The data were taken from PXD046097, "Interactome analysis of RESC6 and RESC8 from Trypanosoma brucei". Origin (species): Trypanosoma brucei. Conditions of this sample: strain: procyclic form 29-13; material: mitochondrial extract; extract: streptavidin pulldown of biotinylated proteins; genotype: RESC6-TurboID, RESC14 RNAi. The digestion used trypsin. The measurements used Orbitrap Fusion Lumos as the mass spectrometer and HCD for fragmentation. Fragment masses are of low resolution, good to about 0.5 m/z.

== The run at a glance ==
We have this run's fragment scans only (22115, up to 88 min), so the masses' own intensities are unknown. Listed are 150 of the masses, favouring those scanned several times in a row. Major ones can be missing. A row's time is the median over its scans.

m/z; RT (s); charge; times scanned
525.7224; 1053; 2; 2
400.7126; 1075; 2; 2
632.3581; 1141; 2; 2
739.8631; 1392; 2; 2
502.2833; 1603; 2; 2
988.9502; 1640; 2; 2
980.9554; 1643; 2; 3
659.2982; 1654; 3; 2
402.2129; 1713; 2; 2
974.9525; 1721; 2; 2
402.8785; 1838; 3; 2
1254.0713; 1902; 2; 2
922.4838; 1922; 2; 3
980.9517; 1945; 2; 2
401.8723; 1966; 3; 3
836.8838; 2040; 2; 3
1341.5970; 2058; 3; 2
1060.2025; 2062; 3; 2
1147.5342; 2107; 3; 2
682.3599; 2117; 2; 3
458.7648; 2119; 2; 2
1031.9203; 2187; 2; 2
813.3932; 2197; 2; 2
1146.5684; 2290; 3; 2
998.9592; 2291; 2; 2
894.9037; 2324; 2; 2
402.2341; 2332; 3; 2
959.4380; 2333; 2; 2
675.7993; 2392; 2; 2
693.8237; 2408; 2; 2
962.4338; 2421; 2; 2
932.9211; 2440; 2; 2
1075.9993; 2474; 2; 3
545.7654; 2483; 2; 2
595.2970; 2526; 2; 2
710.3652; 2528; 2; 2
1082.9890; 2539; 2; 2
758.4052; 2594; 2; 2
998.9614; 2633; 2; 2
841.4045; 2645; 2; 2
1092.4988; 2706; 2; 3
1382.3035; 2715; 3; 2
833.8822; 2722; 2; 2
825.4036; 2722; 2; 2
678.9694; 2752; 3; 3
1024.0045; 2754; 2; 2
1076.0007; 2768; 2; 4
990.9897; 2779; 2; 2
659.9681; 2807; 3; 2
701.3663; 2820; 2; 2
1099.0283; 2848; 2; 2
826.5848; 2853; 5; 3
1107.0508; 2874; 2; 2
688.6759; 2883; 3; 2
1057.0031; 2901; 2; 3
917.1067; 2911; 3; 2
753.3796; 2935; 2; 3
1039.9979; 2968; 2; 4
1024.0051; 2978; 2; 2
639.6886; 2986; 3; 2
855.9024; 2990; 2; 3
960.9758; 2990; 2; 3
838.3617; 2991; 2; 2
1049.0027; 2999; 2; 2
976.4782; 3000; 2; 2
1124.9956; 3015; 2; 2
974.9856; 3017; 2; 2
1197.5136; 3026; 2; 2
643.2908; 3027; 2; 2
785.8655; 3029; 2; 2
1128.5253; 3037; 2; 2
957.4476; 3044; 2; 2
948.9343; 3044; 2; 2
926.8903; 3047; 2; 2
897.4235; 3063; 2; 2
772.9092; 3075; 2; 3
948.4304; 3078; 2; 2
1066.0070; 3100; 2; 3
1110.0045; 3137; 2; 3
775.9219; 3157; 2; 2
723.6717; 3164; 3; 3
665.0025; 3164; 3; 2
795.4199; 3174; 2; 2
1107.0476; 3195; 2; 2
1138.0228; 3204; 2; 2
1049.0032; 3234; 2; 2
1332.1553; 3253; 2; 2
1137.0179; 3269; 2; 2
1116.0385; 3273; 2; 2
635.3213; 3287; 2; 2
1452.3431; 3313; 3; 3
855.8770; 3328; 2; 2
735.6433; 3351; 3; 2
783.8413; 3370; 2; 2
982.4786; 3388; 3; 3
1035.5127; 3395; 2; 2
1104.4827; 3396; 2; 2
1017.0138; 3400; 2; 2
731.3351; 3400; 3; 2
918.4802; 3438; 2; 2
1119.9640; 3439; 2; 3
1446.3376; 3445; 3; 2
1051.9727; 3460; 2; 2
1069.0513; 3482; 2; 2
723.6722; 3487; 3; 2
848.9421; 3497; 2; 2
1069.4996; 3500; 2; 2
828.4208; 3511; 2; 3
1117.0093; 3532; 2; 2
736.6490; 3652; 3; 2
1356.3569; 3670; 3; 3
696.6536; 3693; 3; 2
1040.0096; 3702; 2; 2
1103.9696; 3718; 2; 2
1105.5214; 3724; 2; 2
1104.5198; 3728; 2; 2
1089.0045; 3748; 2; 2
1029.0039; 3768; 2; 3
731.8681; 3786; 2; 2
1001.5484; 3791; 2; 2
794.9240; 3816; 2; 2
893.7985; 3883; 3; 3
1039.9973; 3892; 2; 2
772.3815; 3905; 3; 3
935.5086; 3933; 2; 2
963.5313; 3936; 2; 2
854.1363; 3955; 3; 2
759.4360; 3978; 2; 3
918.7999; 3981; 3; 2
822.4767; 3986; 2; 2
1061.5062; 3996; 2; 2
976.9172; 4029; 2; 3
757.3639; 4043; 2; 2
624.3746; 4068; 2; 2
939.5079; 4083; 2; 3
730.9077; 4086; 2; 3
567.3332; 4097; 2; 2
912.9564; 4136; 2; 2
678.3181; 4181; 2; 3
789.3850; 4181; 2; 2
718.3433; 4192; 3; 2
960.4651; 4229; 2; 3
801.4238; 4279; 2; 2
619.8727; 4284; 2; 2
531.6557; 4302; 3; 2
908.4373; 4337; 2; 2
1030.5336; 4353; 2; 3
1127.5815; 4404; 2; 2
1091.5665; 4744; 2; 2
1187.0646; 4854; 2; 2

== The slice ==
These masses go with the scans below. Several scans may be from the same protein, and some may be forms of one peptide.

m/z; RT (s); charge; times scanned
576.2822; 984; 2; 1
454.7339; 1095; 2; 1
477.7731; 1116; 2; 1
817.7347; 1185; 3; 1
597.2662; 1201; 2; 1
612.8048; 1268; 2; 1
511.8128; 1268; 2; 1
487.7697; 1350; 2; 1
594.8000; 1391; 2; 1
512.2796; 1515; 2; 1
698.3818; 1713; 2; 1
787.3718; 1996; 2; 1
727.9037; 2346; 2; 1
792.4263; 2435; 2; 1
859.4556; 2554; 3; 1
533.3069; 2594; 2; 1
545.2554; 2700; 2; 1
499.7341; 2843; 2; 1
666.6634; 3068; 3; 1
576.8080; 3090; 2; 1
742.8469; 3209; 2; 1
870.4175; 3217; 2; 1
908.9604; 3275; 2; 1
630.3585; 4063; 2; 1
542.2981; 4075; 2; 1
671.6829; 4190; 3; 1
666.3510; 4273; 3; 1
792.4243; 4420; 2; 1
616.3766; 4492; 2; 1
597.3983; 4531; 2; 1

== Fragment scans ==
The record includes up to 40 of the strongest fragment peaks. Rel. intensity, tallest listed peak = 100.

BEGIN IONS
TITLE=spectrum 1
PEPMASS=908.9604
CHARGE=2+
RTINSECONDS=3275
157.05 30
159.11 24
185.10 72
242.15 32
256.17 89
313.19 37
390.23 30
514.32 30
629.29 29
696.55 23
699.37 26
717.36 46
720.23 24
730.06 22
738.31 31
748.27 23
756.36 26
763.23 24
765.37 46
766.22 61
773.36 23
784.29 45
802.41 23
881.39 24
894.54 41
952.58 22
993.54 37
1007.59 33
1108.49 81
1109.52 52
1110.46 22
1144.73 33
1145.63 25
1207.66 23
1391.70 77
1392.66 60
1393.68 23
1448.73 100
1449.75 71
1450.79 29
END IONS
Rank 1: ALALGPSVTIEDEMQSR
Posterior probability: 0.99
Fragment annotation: a2+ or y1-H2O+ = 157.05; b2+ = 185.10; b3+ = 256.17; y3+ = 390.23; y12++ = 696.55; y6-NH3+ = 748.27; y6+ = 765.37; y7+ = 894.54; y8+ = 1007.59; y9+ = 1108.49; y9+ isotope = 1109.52; y10+ = 1207.66; y12+ = 1391.70; y12+ isotope = 1392.66; y13+ = 1448.73; y13+ isotope = 1449.75

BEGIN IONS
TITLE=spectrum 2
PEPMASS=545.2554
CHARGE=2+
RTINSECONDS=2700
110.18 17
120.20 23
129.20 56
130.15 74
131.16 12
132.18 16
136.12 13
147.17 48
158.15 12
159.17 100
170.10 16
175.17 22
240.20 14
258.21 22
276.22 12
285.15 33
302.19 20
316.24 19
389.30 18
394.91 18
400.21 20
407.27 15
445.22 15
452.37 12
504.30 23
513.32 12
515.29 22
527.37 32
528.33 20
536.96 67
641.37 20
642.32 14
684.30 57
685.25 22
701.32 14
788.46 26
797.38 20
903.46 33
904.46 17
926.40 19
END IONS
Rank 1: WDFHDIEK
Posterior probability: 0.99
Fragment annotation: imm(H) = 110.18; imm(F) = 120.20; y1-H2O+ = 129.20; y1-NH3+ = 130.15; y1+ = 147.17; y2-H2O+ = 258.21; y2+ = 276.22; b2+ = 302.19; y3+ = 389.30; y6++ = 394.91; y7++ = 452.37; y4+ = 504.30; y5+ = 641.37; b5+ = 701.32; y6+ = 788.46; y7+ = 903.46; y7+ isotope = 904.46

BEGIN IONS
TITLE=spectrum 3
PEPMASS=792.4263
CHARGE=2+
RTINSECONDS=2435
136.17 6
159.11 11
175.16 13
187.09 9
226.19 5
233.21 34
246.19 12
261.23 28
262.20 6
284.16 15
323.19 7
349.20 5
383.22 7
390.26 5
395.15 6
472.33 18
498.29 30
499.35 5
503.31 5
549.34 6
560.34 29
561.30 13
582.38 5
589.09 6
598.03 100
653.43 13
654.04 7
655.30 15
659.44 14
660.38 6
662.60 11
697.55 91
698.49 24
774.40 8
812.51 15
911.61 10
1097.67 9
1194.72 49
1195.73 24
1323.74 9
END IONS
Rank 1: FLEPGEVDPKPISR
Posterior probability: 0.99
Fragment annotation: y1+ = 175.16; a2+ = 233.21; b2+ = 261.23; y2+ = 262.20; b3+ = 390.26; y4+ = 472.33; y10++ = 549.34; y5-H2O+ = 582.38; y11-H2O++ = 589.09; y11++ = 598.03; b6-H2O+ = 655.30; y12++ = 662.60; y6+ = 697.55; y6+ isotope = 698.49; y7+ = 812.51; y8+ = 911.61; y10+ = 1097.67; y11+ = 1194.72; y11+ isotope = 1195.73; y12+ = 1323.74

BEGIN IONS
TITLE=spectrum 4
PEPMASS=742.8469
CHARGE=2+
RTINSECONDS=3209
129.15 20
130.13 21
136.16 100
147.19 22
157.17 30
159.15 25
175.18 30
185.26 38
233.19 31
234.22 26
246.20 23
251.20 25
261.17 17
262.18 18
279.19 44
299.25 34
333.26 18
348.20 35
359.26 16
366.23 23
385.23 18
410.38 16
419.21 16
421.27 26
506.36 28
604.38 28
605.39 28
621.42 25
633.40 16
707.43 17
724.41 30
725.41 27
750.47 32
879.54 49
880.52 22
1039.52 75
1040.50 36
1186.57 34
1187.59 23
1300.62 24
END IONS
Rank 1: LANFC[+57.0215]EEDFLAR
Posterior probability: 0.99
Fragment annotation: a2+ = 157.17; y1+ = 175.18; b2+ = 185.26; y2+ = 246.20; b3+ = 299.25; y3+ = 359.26; y4+ = 506.36; y5-NH3+ = 604.38; y5+ = 621.42; a6+ = 707.43; y6+ = 750.47; y7+ = 879.54; y7+ isotope = 880.52; y8+ = 1039.52; y8+ isotope = 1040.50; y9+ = 1186.57; y9+ isotope = 1187.59; y10+ = 1300.62

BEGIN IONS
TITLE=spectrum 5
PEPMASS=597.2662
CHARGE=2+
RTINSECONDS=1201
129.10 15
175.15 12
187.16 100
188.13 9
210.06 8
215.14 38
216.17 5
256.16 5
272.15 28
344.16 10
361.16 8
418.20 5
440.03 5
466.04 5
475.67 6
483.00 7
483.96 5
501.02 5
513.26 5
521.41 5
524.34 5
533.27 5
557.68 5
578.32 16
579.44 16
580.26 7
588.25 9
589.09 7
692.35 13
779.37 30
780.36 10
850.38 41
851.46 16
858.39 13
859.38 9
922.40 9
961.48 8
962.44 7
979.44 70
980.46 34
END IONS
Rank 1: TLEASNGC[+57.0215]GER
Posterior probability: 0.99
Fragment annotation: y1+ = 175.15; a2+ = 187.16; b2+ = 215.14; b3+ = 344.16; y3+ = 361.16; y4+ = 521.41; y5+ = 578.32; parent-H2O++ = 588.25; y6+ = 692.35; y7+ = 779.37; y7+ isotope = 780.36; y8+ = 850.38; y8+ isotope = 851.46; y9-H2O+ = 961.48; y9+ = 979.44; y9+ isotope = 980.46

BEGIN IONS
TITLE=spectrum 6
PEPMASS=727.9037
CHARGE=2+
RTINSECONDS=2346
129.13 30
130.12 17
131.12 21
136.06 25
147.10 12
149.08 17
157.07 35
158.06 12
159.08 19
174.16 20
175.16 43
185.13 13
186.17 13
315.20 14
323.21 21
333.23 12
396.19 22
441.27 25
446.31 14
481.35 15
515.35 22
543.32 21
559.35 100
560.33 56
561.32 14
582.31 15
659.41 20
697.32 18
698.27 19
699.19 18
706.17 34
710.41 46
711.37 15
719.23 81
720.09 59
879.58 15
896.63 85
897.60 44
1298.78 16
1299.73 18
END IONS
Rank 1: RPTVTLLDTPGER
Posterior probability: 0.90
Fragment annotation: a1+ = 129.13; y1-H2O+ = 157.07; y1+ = 175.16; y4-NH3+ = 441.27; y5+ = 559.35; parent-H2O++ = 719.23; b8-NH3+ = 879.58; b8+ = 896.63; b8+ isotope = 897.60; y12+ = 1298.78

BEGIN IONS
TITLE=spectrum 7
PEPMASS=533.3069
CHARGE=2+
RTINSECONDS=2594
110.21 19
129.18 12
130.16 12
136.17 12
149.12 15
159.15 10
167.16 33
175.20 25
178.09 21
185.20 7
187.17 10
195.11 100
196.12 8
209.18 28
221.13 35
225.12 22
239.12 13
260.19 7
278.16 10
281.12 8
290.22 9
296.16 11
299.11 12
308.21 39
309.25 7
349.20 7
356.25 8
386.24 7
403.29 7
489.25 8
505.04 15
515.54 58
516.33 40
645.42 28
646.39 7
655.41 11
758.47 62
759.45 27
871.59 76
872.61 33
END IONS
Rank 1: GHLLELVER
Posterior probability: 0.99
Fragment annotation: imm(H) = 110.21; a2+ = 167.16; y1+ = 175.20; b2-NH3+ = 178.09; b2+ = 195.11; b3-H2O+ = 290.22; b3+ = 308.21; y3-NH3+ = 386.24; y8++ = 505.04; y4+ = 516.33; y5+ = 645.42; y5+ isotope = 646.39; y6+ = 758.47; y6+ isotope = 759.45; y7+ = 871.59; y7+ isotope = 872.61

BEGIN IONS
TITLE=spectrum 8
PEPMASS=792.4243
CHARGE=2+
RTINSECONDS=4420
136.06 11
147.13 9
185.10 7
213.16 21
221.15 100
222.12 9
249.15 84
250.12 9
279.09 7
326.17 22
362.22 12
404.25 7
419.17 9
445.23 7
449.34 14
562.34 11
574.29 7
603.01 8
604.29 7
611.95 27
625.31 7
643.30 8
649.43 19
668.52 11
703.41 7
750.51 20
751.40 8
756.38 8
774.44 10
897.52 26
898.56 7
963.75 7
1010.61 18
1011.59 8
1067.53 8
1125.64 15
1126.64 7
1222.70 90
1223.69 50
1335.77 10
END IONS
Rank 1: TFLPDLFTSLSSQK
Posterior probability: 0.99
Fragment annotation: y1+ = 147.13; a2+ = 221.15; b2+ = 249.15; y3+ or b3+ = 362.22; y4+ or y8++ = 449.34; y5+ = 562.34; b5+ = 574.29; y11-H2O++ = 603.01; y11++ = 611.95; y6+ = 649.43; y12++ = 668.52; y7+ = 750.51; y7+ isotope = 751.40; y8+ = 897.52; y8+ isotope = 898.56; y9+ = 1010.61; y9+ isotope = 1011.59; y10+ = 1125.64; y10+ isotope = 1126.64; y11+ = 1222.70; y11+ isotope = 1223.69; y12+ = 1335.77

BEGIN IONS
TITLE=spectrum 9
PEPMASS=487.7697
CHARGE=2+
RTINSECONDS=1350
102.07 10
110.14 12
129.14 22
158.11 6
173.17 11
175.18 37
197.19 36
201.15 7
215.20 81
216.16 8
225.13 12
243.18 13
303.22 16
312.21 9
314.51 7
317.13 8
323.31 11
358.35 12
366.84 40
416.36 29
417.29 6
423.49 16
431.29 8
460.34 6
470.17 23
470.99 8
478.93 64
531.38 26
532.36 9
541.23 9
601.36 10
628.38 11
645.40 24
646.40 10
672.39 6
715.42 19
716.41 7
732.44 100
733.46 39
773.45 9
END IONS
Rank 1: ELSNDIKR
Posterior probability: 0.99
Fragment annotation: a1+ = 102.07; y1-NH3+ = 158.11; y1+ = 175.18; a2+ = 215.20; b2-H2O+ = 225.13; b2+ = 243.18; y2+ = 303.22; b3-H2O+ = 312.21; y5++ = 323.31; y6++ = 366.84; y3+ = 416.36; y3+ isotope = 417.29; y7++ = 423.49; parent-H2O++ = 478.93; y4+ = 531.38; y4+ isotope = 532.36; b5-H2O+ = 541.23; y5-NH3+ = 628.38; y5+ = 645.40; y5+ isotope = 646.40; b6+ = 672.39; y6-NH3+ = 715.42; y6-NH3+ isotope = 716.41; y6+ = 732.44; y6+ isotope = 733.46

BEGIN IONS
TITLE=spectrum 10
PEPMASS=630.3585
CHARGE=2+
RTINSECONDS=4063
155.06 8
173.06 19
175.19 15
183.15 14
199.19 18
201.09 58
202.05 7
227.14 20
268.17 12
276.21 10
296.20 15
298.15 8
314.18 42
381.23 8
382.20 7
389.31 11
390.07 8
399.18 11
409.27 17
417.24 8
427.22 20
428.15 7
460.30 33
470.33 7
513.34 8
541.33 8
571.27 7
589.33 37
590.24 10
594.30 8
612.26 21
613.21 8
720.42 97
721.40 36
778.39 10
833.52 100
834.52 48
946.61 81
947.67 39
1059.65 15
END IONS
Rank 1: EAILLMEALTR
Posterior probability: 0.99
Fragment annotation: a2+ = 173.06; y1+ = 175.19; b2-H2O+ = 183.15; b2+ = 201.09; y2+ = 276.21; b3-H2O+ = 296.20; b3+ = 314.18; y3+ = 389.31; b4-H2O+ = 409.27; y7++ = 417.24; b4+ = 427.22; b4+ isotope = 428.15; y4+ = 460.30; y5-H2O+ = 571.27; y5+ = 589.33; y5+ isotope = 590.24; y6+ = 720.42; y6+ isotope = 721.40; y7+ = 833.52; y7+ isotope = 834.52; y8+ = 946.61; y8+ isotope = 947.67; y9+ = 1059.65

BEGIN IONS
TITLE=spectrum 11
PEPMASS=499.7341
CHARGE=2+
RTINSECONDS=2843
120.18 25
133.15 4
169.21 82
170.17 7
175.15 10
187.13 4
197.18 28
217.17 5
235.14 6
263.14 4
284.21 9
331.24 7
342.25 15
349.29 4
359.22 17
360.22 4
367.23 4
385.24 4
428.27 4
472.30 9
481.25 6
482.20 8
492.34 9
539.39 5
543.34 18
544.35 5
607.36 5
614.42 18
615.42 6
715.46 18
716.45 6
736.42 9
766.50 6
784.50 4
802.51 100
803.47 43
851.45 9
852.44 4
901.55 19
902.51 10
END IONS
Rank 1: FDEDGFLR
Posterior probability: 0.90
Fragment annotation: y1+ = 175.15; a2+ = 235.14; b2+ = 263.14; y4+ = 492.34; y5+ = 607.36; y6+ = 736.42; y7+ = 851.45; y7+ isotope = 852.44

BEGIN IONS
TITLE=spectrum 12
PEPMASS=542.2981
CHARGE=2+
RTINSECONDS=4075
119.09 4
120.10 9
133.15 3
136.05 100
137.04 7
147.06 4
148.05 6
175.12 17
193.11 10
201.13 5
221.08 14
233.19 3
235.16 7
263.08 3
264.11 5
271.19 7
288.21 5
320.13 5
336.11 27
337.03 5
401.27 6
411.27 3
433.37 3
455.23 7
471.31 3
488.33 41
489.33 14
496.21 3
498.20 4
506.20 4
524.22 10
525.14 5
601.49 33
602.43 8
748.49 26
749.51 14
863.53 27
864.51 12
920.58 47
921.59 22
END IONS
Rank 1: YGDFLSLLR
Posterior probability: 0.99
Fragment annotation: imm(F) = 120.10; y1+ = 175.12; a2+ = 193.11; b2+ = 221.08; y2-NH3+ = 271.19; y2+ = 288.21; b3+ = 336.11; y3+ = 401.27; a4+ = 455.23; y4-NH3+ = 471.31; y4+ = 488.33; y4+ isotope = 489.33; y5+ = 601.49; y5+ isotope = 602.43; y6+ = 748.49; y6+ isotope = 749.51; y7+ = 863.53; y7+ isotope = 864.51; y8+ = 920.58; y8+ isotope = 921.59

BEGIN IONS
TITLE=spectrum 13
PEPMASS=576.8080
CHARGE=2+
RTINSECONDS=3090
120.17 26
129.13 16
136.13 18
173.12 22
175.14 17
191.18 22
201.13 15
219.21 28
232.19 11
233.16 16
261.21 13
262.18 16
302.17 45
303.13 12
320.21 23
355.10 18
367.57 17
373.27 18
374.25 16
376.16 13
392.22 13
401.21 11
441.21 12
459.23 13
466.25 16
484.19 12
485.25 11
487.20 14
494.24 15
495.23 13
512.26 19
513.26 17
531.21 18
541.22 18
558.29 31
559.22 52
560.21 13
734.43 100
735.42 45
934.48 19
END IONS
Rank 1: AFTVPYIEGR
Posterior probability: 0.99
Fragment annotation: imm(F) = 120.17; imm(Y) = 136.13; y1+ = 175.14; a2+ = 191.18; b2-H2O+ = 201.13; b2+ = 219.21; y2+ = 232.19; b3-H2O+ = 302.17; b3+ = 320.21; b4-H2O+ = 401.21; y6+ = 734.43; y6+ isotope = 735.42; y8+ = 934.48

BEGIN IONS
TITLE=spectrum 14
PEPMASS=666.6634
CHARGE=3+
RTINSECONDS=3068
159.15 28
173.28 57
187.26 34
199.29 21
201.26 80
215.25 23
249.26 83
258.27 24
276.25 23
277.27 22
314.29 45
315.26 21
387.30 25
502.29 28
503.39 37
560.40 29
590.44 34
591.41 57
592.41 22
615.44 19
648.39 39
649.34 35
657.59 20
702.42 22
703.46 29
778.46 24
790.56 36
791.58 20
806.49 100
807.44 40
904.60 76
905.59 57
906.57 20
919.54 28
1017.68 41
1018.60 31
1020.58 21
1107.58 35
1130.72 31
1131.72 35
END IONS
Rank 1: YLDEKEISTLSQWEEK
Posterior probability: 0.99
Fragment annotation: imm(W) = 159.15; a2+ = 249.26; y2-H2O+ = 258.27; y2+ = 276.25; y3-H2O+ = 387.30; y4+ = 591.41; y4+ isotope = 592.41; y5-NH3+ = 702.42; b6+ = 778.46; y6+ = 806.49; y6+ isotope = 807.44; y7+ = 919.54; y8+ = 1020.58; y9+ = 1107.58

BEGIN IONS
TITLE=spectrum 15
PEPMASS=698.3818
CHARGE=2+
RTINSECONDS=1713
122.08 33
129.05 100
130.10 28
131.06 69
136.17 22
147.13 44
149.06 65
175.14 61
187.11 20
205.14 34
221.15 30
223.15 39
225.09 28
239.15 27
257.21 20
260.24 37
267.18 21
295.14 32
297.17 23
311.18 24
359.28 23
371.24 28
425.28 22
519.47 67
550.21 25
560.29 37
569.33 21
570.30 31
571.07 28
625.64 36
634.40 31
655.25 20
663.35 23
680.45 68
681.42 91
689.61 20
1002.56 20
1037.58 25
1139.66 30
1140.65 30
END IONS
Rank 1: KQHEENSLAVLK
Posterior probability: 0.99
Fragment annotation: y1-H2O+ = 129.05; y1+ = 147.13; b2-H2O+ = 239.15; b2+ = 257.21; y2+ = 260.24; y3+ = 359.28; b9++ = 519.47; y10++ = 570.30; b11++ or y11-H2O++ = 625.64; y11++ or b5-H2O+ = 634.40; parent-H2O++ = 689.61; y9+ = 1002.56; b9+ = 1037.58; y10+ = 1139.66

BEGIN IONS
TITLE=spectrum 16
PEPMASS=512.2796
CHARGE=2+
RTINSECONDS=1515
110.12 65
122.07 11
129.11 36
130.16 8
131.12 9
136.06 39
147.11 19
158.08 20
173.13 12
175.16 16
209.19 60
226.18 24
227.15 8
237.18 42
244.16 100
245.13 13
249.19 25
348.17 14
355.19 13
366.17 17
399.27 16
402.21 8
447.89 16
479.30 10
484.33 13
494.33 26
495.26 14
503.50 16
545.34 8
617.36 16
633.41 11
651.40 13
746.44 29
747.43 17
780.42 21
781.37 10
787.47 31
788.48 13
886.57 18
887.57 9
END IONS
Rank 1: HVELTAEPK
Posterior probability: 0.99
Fragment annotation: y1-H2O+ = 129.11; y1+ = 147.11; a2+ = 209.19; y2-H2O+ = 226.18; b2+ = 237.18; y2+ = 244.16; b3-H2O+ = 348.17; y3-H2O+ = 355.19; b3+ = 366.17; b4+ = 479.30; parent-H2O++ = 503.50; y5+ = 545.34; b6-H2O+ = 633.41; b6+ = 651.40; b7+ = 780.42; b7+ isotope = 781.37; y7+ = 787.47; y7+ isotope = 788.48; y8+ = 886.57; y8+ isotope = 887.57

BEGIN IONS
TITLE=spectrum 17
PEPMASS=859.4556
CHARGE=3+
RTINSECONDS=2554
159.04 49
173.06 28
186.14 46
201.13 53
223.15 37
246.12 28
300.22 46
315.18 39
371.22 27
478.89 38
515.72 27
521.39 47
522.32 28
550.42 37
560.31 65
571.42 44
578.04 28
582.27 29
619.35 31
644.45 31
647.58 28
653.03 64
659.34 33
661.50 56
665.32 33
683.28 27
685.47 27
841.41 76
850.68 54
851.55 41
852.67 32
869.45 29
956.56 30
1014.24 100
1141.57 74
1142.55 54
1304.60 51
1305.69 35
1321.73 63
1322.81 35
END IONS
Rank 1: SIVLHPEAHGLTPEEAHEQLQLK
Posterior probability: 0.90
Fragment annotation: a2+ = 173.06; b2+ = 201.13; b3+ = 300.22; y3-NH3+ = 371.22; b10++ = 521.39; b5+ = 550.42; b11++ = 578.04; b6+ = 647.58; y11++ = 661.50; b16++ = 841.41; y18++ = 1014.24; y11+ = 1321.73; y11+ isotope = 1322.81

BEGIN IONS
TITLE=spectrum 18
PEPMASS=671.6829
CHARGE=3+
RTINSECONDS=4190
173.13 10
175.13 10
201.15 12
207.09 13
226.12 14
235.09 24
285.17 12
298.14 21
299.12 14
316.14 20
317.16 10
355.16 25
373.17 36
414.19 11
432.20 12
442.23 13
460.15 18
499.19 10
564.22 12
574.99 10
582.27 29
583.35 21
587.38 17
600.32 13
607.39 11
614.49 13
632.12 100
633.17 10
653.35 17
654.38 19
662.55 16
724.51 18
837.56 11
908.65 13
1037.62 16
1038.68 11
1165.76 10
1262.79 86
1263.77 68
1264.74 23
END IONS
Rank 1: M[+15.9949]SSGSATIPQEALHWLLR
Posterior probability: 0.99
Fragment annotation: y1+ = 175.13; y3++ = 201.15; a2+ = 207.09; b2+ = 235.09; y4+ = 587.38; y10++ = 632.12; y5+ = 724.51; y6+ = 837.56; y7+ = 908.65; y8+ = 1037.62; y8+ isotope = 1038.68; y9+ = 1165.76; y10+ = 1262.79; y10+ isotope = 1263.77

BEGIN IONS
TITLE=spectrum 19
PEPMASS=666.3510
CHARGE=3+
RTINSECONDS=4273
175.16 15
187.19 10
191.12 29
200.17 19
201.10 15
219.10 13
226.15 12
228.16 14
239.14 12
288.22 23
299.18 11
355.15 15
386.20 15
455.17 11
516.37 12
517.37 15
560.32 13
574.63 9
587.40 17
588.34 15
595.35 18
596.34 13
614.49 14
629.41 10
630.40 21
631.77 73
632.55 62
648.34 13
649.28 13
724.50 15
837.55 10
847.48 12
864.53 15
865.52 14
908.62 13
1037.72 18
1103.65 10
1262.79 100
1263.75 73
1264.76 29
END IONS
Compared with scan 18, the neutral mass is about 16.00 Da lighter. The peaks in common include that scan's y1+, y4+, y5+, y6+, y7+, y8+, y10+ and y10++. Moved by the same mass: that scan's b2+ to 219.10.
Rank 1: MSSGSATIPQEALHWLLR
Posterior probability: 0.99
Fragment annotation: y1+ = 175.16; a2+ = 191.12; b2+ = 219.10; y2+ = 288.22; y4+ = 587.40; y10++ = 631.77; y5+ = 724.50; y6+ = 837.55; y7+ = 908.62; y8+ = 1037.72; y10+ = 1262.79; y10+ isotope = 1263.75

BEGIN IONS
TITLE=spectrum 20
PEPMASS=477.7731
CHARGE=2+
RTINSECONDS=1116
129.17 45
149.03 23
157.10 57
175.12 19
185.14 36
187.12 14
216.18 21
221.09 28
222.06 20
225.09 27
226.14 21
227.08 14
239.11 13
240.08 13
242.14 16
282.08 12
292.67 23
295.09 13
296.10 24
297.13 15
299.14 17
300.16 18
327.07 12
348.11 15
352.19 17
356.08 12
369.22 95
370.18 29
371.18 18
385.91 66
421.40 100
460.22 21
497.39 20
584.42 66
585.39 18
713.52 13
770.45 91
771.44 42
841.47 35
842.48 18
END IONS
Rank 1: LAGESKPPR
Posterior probability: 0.99
Fragment annotation: a2+ = 157.10; y1+ = 175.12; b2+ = 185.14; b3+ = 242.14; y5++ = 292.67; y3-NH3+ = 352.19; y3+ = 369.22; y3+ isotope = 370.18; y7++ = 385.91; y8++ = 421.40; y4+ = 497.39; y5+ = 584.42; y5+ isotope = 585.39; y6+ = 713.52; y7+ = 770.45; y7+ isotope = 771.44; y8+ = 841.47; y8+ isotope = 842.48

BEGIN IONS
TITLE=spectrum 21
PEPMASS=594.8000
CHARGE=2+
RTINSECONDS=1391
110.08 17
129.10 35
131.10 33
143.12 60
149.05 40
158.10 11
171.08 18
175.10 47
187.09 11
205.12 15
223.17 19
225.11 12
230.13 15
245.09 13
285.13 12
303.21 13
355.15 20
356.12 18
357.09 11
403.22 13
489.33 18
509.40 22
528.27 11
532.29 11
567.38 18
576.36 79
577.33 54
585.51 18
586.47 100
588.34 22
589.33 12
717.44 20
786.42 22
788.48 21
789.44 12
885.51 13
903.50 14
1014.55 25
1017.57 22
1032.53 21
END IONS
Rank 1: RLEEEEVER
Posterior probability: 0.99
Fragment annotation: a1+ = 129.10; y1-NH3+ = 158.10; y1+ = 175.10; y3+ = 403.22; b4+ = 528.27; y4+ = 532.29; b6+ = 786.42; b7+ = 885.51; b8+ = 1014.55; y8+ = 1032.53

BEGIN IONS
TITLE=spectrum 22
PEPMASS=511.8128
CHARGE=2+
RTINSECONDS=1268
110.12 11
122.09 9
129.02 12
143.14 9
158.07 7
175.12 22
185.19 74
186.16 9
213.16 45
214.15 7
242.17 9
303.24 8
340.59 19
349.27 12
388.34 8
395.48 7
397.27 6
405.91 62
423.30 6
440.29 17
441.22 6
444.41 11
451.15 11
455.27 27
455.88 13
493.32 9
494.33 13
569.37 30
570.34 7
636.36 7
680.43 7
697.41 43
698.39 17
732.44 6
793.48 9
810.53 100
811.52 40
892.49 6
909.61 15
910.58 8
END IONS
Rank 1: IVLQEHKR
Posterior probability: 0.99
Fragment annotation: imm(H) = 110.12; y1-NH3+ = 158.07; y1+ = 175.12; a2+ = 185.19; b2+ = 213.16; y2+ = 303.24; y5++ = 349.27; y6++ = 405.91; y3-NH3+ = 423.30; y3+ = 440.29; y3+ isotope = 441.22; y7++ = 455.27; y4+ = 569.37; y4+ isotope = 570.34; y5-NH3+ = 680.43; y5+ = 697.41; y5+ isotope = 698.39; y6-NH3+ = 793.48; y6+ = 810.53; y6+ isotope = 811.52; y7-NH3+ = 892.49; y7+ = 909.61; y7+ isotope = 910.58

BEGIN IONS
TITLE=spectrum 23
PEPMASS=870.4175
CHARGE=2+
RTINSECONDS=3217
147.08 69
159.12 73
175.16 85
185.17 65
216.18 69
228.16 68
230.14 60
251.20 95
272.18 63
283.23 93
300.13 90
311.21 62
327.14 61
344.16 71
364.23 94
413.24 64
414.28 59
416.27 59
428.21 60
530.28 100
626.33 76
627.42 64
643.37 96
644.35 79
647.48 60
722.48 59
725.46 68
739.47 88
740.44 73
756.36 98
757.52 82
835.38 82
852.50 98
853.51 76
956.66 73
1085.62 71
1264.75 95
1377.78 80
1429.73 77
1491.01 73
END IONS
Rank 1: FYSGSLESILHDTDR
Posterior probability: 0.95
Fragment annotation: y1+ = 175.16; a2+ = 283.23; b2+ = 311.21; y5+ = 643.37; y6+ = 756.36; y8+ = 956.66; y9+ = 1085.62; y13+ = 1429.73

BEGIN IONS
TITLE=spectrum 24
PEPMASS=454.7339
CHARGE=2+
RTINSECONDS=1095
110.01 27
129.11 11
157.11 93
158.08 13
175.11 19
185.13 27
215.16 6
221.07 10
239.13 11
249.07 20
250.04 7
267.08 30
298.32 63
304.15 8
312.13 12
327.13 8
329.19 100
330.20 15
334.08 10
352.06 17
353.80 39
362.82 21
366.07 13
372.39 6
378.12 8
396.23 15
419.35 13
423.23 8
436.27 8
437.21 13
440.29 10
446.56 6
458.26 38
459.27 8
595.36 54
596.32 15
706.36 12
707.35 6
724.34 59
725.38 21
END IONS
Rank 1: AIEHEPGR
Posterior probability: 0.99
Fragment annotation: imm(H) = 110.01; a2+ = 157.11; y1+ = 175.11; b2+ = 185.13; y2-NH3+ = 215.16; y5++ = 298.32; y3-NH3+ = 312.13; y3+ = 329.19; y6++ = 362.82; y7++ = 419.35; a4+ = 423.23; y4+ = 458.26; y4+ isotope = 459.27; y5+ = 595.36; y5+ isotope = 596.32; y6-H2O+ or a7+ = 706.36; y6+ = 724.34; y6+ isotope = 725.38

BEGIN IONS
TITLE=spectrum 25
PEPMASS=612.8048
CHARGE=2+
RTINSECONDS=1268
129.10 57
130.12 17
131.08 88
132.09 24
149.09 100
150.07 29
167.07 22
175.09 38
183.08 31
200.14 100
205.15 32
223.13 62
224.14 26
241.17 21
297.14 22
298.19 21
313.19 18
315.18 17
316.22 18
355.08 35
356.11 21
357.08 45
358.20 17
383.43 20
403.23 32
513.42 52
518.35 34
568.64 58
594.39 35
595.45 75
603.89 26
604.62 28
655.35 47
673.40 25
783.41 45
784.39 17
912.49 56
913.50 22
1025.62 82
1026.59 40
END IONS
Rank 1: AQLEQHDVER
Posterior probability: 0.99
Fragment annotation: y1+ = 175.09; b2-NH3+ = 183.08; b2+ = 200.14; b3+ = 313.19; y6-H2O++ = 383.43; y3+ = 403.23; y8++ = 513.42; y4+ = 518.35; parent-H2O++ = 603.89; y5+ = 655.35; y6+ = 783.41; y6+ isotope = 784.39; y7+ = 912.49; y7+ isotope = 913.50; y8+ = 1025.62; y8+ isotope = 1026.59

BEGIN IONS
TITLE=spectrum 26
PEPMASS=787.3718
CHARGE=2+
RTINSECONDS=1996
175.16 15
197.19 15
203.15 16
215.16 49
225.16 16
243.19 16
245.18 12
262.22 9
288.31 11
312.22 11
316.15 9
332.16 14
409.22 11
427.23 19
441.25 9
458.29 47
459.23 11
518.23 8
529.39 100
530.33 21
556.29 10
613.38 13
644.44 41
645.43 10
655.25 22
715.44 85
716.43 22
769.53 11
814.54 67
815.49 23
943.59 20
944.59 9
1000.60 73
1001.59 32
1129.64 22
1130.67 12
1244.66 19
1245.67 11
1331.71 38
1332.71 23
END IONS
Rank 1: ELSDEGEVADAPVSR
Posterior probability: 0.99
Fragment annotation: y1+ = 175.16; a2+ = 215.16; b2-H2O+ = 225.16; b2+ = 243.19; y2-NH3+ = 245.18; y2+ = 262.22; b3-H2O+ = 312.22; b4-H2O+ = 427.23; y4-NH3+ = 441.25; y4+ = 458.29; y4+ isotope = 459.23; y5+ = 529.39; y5+ isotope = 530.33; b5-H2O+ = 556.29; b6-H2O+ = 613.38; y6+ = 644.44; y6+ isotope = 645.43; y7+ = 715.44; y7+ isotope = 716.43; y8+ = 814.54; y8+ isotope = 815.49; y9+ = 943.59; y9+ isotope = 944.59; y10+ = 1000.60; y10+ isotope = 1001.59; y11+ = 1129.64; y11+ isotope = 1130.67; y12+ = 1244.66; y12+ isotope = 1245.67; y13+ = 1331.71; y13+ isotope = 1332.71

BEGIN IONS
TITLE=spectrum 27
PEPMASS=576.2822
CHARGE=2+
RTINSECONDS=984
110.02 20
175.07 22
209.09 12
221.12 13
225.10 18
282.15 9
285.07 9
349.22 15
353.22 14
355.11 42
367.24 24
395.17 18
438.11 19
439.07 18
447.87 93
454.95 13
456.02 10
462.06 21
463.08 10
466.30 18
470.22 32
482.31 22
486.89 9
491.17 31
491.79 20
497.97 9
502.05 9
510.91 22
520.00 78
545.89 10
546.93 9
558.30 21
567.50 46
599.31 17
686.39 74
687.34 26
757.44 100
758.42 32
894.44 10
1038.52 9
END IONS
Rank 1: IGSHASEGTHR
Posterior probability: 0.99
Fragment annotation: imm(H) = 110.02; y1+ = 175.07; a4+ = 367.24; b4+ = 395.17; y8++ = 447.87; b5+ = 466.30; y4+ = 470.22; y9++ = 491.17; y10-H2O++ = 510.91; y10++ = 520.00; parent-H2O++ = 567.50; y5+ = 599.31; y6+ = 686.39; y6+ isotope = 687.34; y7+ = 757.44; y7+ isotope = 758.42; y8+ = 894.44; y10+ = 1038.52

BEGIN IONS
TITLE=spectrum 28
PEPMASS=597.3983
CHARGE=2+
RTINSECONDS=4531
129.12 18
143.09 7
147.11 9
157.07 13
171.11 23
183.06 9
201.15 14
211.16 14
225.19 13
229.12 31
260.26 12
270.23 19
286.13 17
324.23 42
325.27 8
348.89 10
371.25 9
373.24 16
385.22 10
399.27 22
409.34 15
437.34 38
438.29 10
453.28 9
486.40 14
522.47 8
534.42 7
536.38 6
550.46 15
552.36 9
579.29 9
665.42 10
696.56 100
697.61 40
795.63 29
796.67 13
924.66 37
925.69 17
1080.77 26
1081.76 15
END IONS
Rank 1: LGVEVPLLLLK
Posterior probability: 0.99
Fragment annotation: y1-H2O+ = 129.12; a2+ = 143.09; y1+ = 147.11; b2+ = 171.11; y2+ = 260.26; b3+ = 270.23; y6++ = 348.89; a4+ = 371.25; y3+ = 373.24; b4+ = 399.27; y4+ = 486.40; y6+ = 696.56; y6+ isotope = 697.61; y7+ = 795.63; y7+ isotope = 796.67; y8+ = 924.66; y8+ isotope = 925.69; y10+ = 1080.77; y10+ isotope = 1081.76

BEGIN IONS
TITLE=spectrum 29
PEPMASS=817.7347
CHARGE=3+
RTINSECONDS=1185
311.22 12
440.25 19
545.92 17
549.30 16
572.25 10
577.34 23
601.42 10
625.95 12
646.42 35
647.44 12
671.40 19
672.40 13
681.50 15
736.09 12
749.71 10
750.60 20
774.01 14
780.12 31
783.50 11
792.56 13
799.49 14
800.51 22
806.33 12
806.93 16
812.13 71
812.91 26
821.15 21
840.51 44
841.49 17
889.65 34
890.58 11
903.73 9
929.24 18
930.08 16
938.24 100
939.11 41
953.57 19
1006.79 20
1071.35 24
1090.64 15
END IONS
Rank 1: NPVEHPHGGGNHQHIGHPSTVSR
Posterior probability: 0.99
Fragment annotation: b3+ = 311.22; b4+ = 440.25; y10++ = 545.92; b5+ = 577.34; y18+++ = 625.95; y6+ = 646.42; y6+ isotope = 647.44; y19+++ = 671.40; b13++ = 681.50; y22+++ = 780.12; y7+ = 783.50; y15++ = 792.56; b15++ = 806.33; parent-H2O+++ = 812.13; y16++ = 821.15; y8+ = 840.51; y8+ isotope = 841.49; y17++ = 889.65; b17++ = 903.73; y18++ = 938.24; y9+ = 953.57; y19++ = 1006.79; y20++ = 1071.35; y10+ = 1090.64

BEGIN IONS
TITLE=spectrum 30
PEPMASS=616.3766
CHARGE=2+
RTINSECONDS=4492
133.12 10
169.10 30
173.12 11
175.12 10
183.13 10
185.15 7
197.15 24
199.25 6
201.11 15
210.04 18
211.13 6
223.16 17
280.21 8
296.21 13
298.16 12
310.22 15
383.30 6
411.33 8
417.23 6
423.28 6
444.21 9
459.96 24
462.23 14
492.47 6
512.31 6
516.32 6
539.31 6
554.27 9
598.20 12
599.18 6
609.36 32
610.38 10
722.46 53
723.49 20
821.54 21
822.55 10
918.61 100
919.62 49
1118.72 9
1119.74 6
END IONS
Rank 1: LSLPVLFSLSR
Posterior probability: 0.99
Fragment annotation: a2+ = 173.12; y1+ = 175.12; b2-H2O+ = 183.13; b2+ = 201.11; b3-H2O+ = 296.21; a4+ = 383.30; b4+ = 411.33; y4-H2O+ = 444.21; y8++ = 459.96; y4+ = 462.23; b5-H2O+ = 492.47; y9++ = 516.32; y5+ = 609.36; y5+ isotope = 610.38; y6+ = 722.46; y6+ isotope = 723.49; y7+ = 821.54; y7+ isotope = 822.55; y8+ = 918.61; y8+ isotope = 919.62; y10+ = 1118.72; y10+ isotope = 1119.74

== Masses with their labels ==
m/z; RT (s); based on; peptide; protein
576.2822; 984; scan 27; IGSHASEGTHR; Tb07.28B13.860
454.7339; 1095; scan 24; AIEHEPGR; Tb05.28F8.80
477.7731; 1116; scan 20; LAGESKPPR; Tb07.28B13.860
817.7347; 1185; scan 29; NPVEHPHGGGNHQHIGHPSTVSR; Tb05.28F8.80
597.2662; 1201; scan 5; TLEASNGC[+57.0215]GER; Uncharacterized protein (Q38EF3)
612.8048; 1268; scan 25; AQLEQHDVER; Tb08.4A8.180
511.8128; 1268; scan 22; IVLQEHKR; Uncharacterized protein (Q385L8)
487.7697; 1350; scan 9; ELSNDIKR; Uncharacterized protein (Q38EF3)
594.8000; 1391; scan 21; RLEEEEVER; Tb08.4A8.180
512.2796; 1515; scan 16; HVELTAEPK; Tb07.28B13.860
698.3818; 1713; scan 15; KQHEENSLAVLK; Tb08.4A8.180
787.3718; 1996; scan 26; ELSDEGEVADAPVSR; Uncharacterized protein (Q38EF3)
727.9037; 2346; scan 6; RPTVTLLDTPGER; Tb08.30K1.810
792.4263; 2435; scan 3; FLEPGEVDPKPISR; Uncharacterized protein (Q385L8)
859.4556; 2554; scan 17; SIVLHPEAHGLTPEEAHEQLQLK; Tb07.28B13.860
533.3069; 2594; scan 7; GHLLELVER; Uncharacterized protein (Q389U7)
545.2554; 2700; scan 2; WDFHDIEK; Uncharacterized protein (Q385L8)
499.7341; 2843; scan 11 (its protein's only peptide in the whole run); FDEDGFLR; Uncharacterized protein (Q583W8) (rests on one peptide)
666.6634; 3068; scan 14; YLDEKEISTLSQWEEK; 25N24.85
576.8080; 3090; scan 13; AFTVPYIEGR; Tb08.30K1.810
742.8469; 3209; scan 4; LANFC[+57.0215]EEDFLAR; Tb08.30K1.810
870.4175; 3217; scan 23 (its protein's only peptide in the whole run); FYSGSLESILHDTDR; Tb03.48O8.680 (rests on one peptide)
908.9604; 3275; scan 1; ALALGPSVTIEDEMQSR; Uncharacterized protein (Q385L8)
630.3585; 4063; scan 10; EAILLMEALTR; RNA-editing substrate-binding complex 6 protein domain-containing protein (Q381B6)
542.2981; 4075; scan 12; YGDFLSLLR; Tb07.28B13.860
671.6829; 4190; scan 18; M[+15.9949]SSGSATIPQEALHWLLR; Uncharacterized protein (Q385L8)
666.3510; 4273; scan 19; MSSGSATIPQEALHWLLR; Uncharacterized protein (Q385L8)
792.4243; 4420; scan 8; TFLPDLFTSLSSQK; RNA-editing substrate-binding complex 6 protein domain-containing protein (Q381B6)
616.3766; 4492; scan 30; LSLPVLFSLSR; Trypanosoma Tc-38 (p38) protein domain-containing protein (Q384N1)
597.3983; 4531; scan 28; LGVEVPLLLLK; Uncharacterized protein (Q389U7)

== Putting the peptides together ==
- Scans 1, 2, 3, 18, 19 and 22: 5 peptides of Uncharacterized protein (Tb11.02.3180, Q385L8). These scans cover residues 147-164, 241-254, 365-381, 399-406 and 795-802 of its 812 residues.
- Scans 4, 6 and 13: 3 peptides of Translation initiation factor IF-2, putative (Tb08.30K1.810, Q57TS5). These scans cover residues 38-49 and 212-234 of its 864 residues.
- Scans 5, 9 and 26: 3 peptides of Uncharacterized protein (Tb09.211.0080, Q38EF3). These scans cover residues 256-266, 290-297 and 530-544 of its 900 residues.
- Scans 7 and 28: 2 peptides of Uncharacterized protein (Tb10.406.0630, Q389U7). These scans cover residues 133-143 and 180-188 of its 593 residues.
- Scans 8 and 10: 2 peptides of RNA-editing substrate-binding complex 6 protein domain-containing protein (Tb11.01.8430, Q381B6). These scans cover residues 457-470 and 480-490 of its 963 residues.
- Scans 12, 16, 17, 20 and 27: 5 peptides of Uncharacterized protein (Tb07.28B13.860, Q57WE2). These scans cover residues 165-173, 194-204, 261-269, 289-297 and 387-409 of its 807 residues.
- Scans 15, 21 and 25: 3 peptides of Cilia- and flagella-associated protein 45 (Tb08.4A8.180, Q57UZ3). These scans cover residues 197-206, 374-382 and 403-414 of its 483 residues.
- Scans 24 and 29: 2 peptides of 60S ribosomal protein L2, putative (Tb05.28F8.80, Q57W56). These scans cover residues 47-54 and 205-227 of its 260 residues.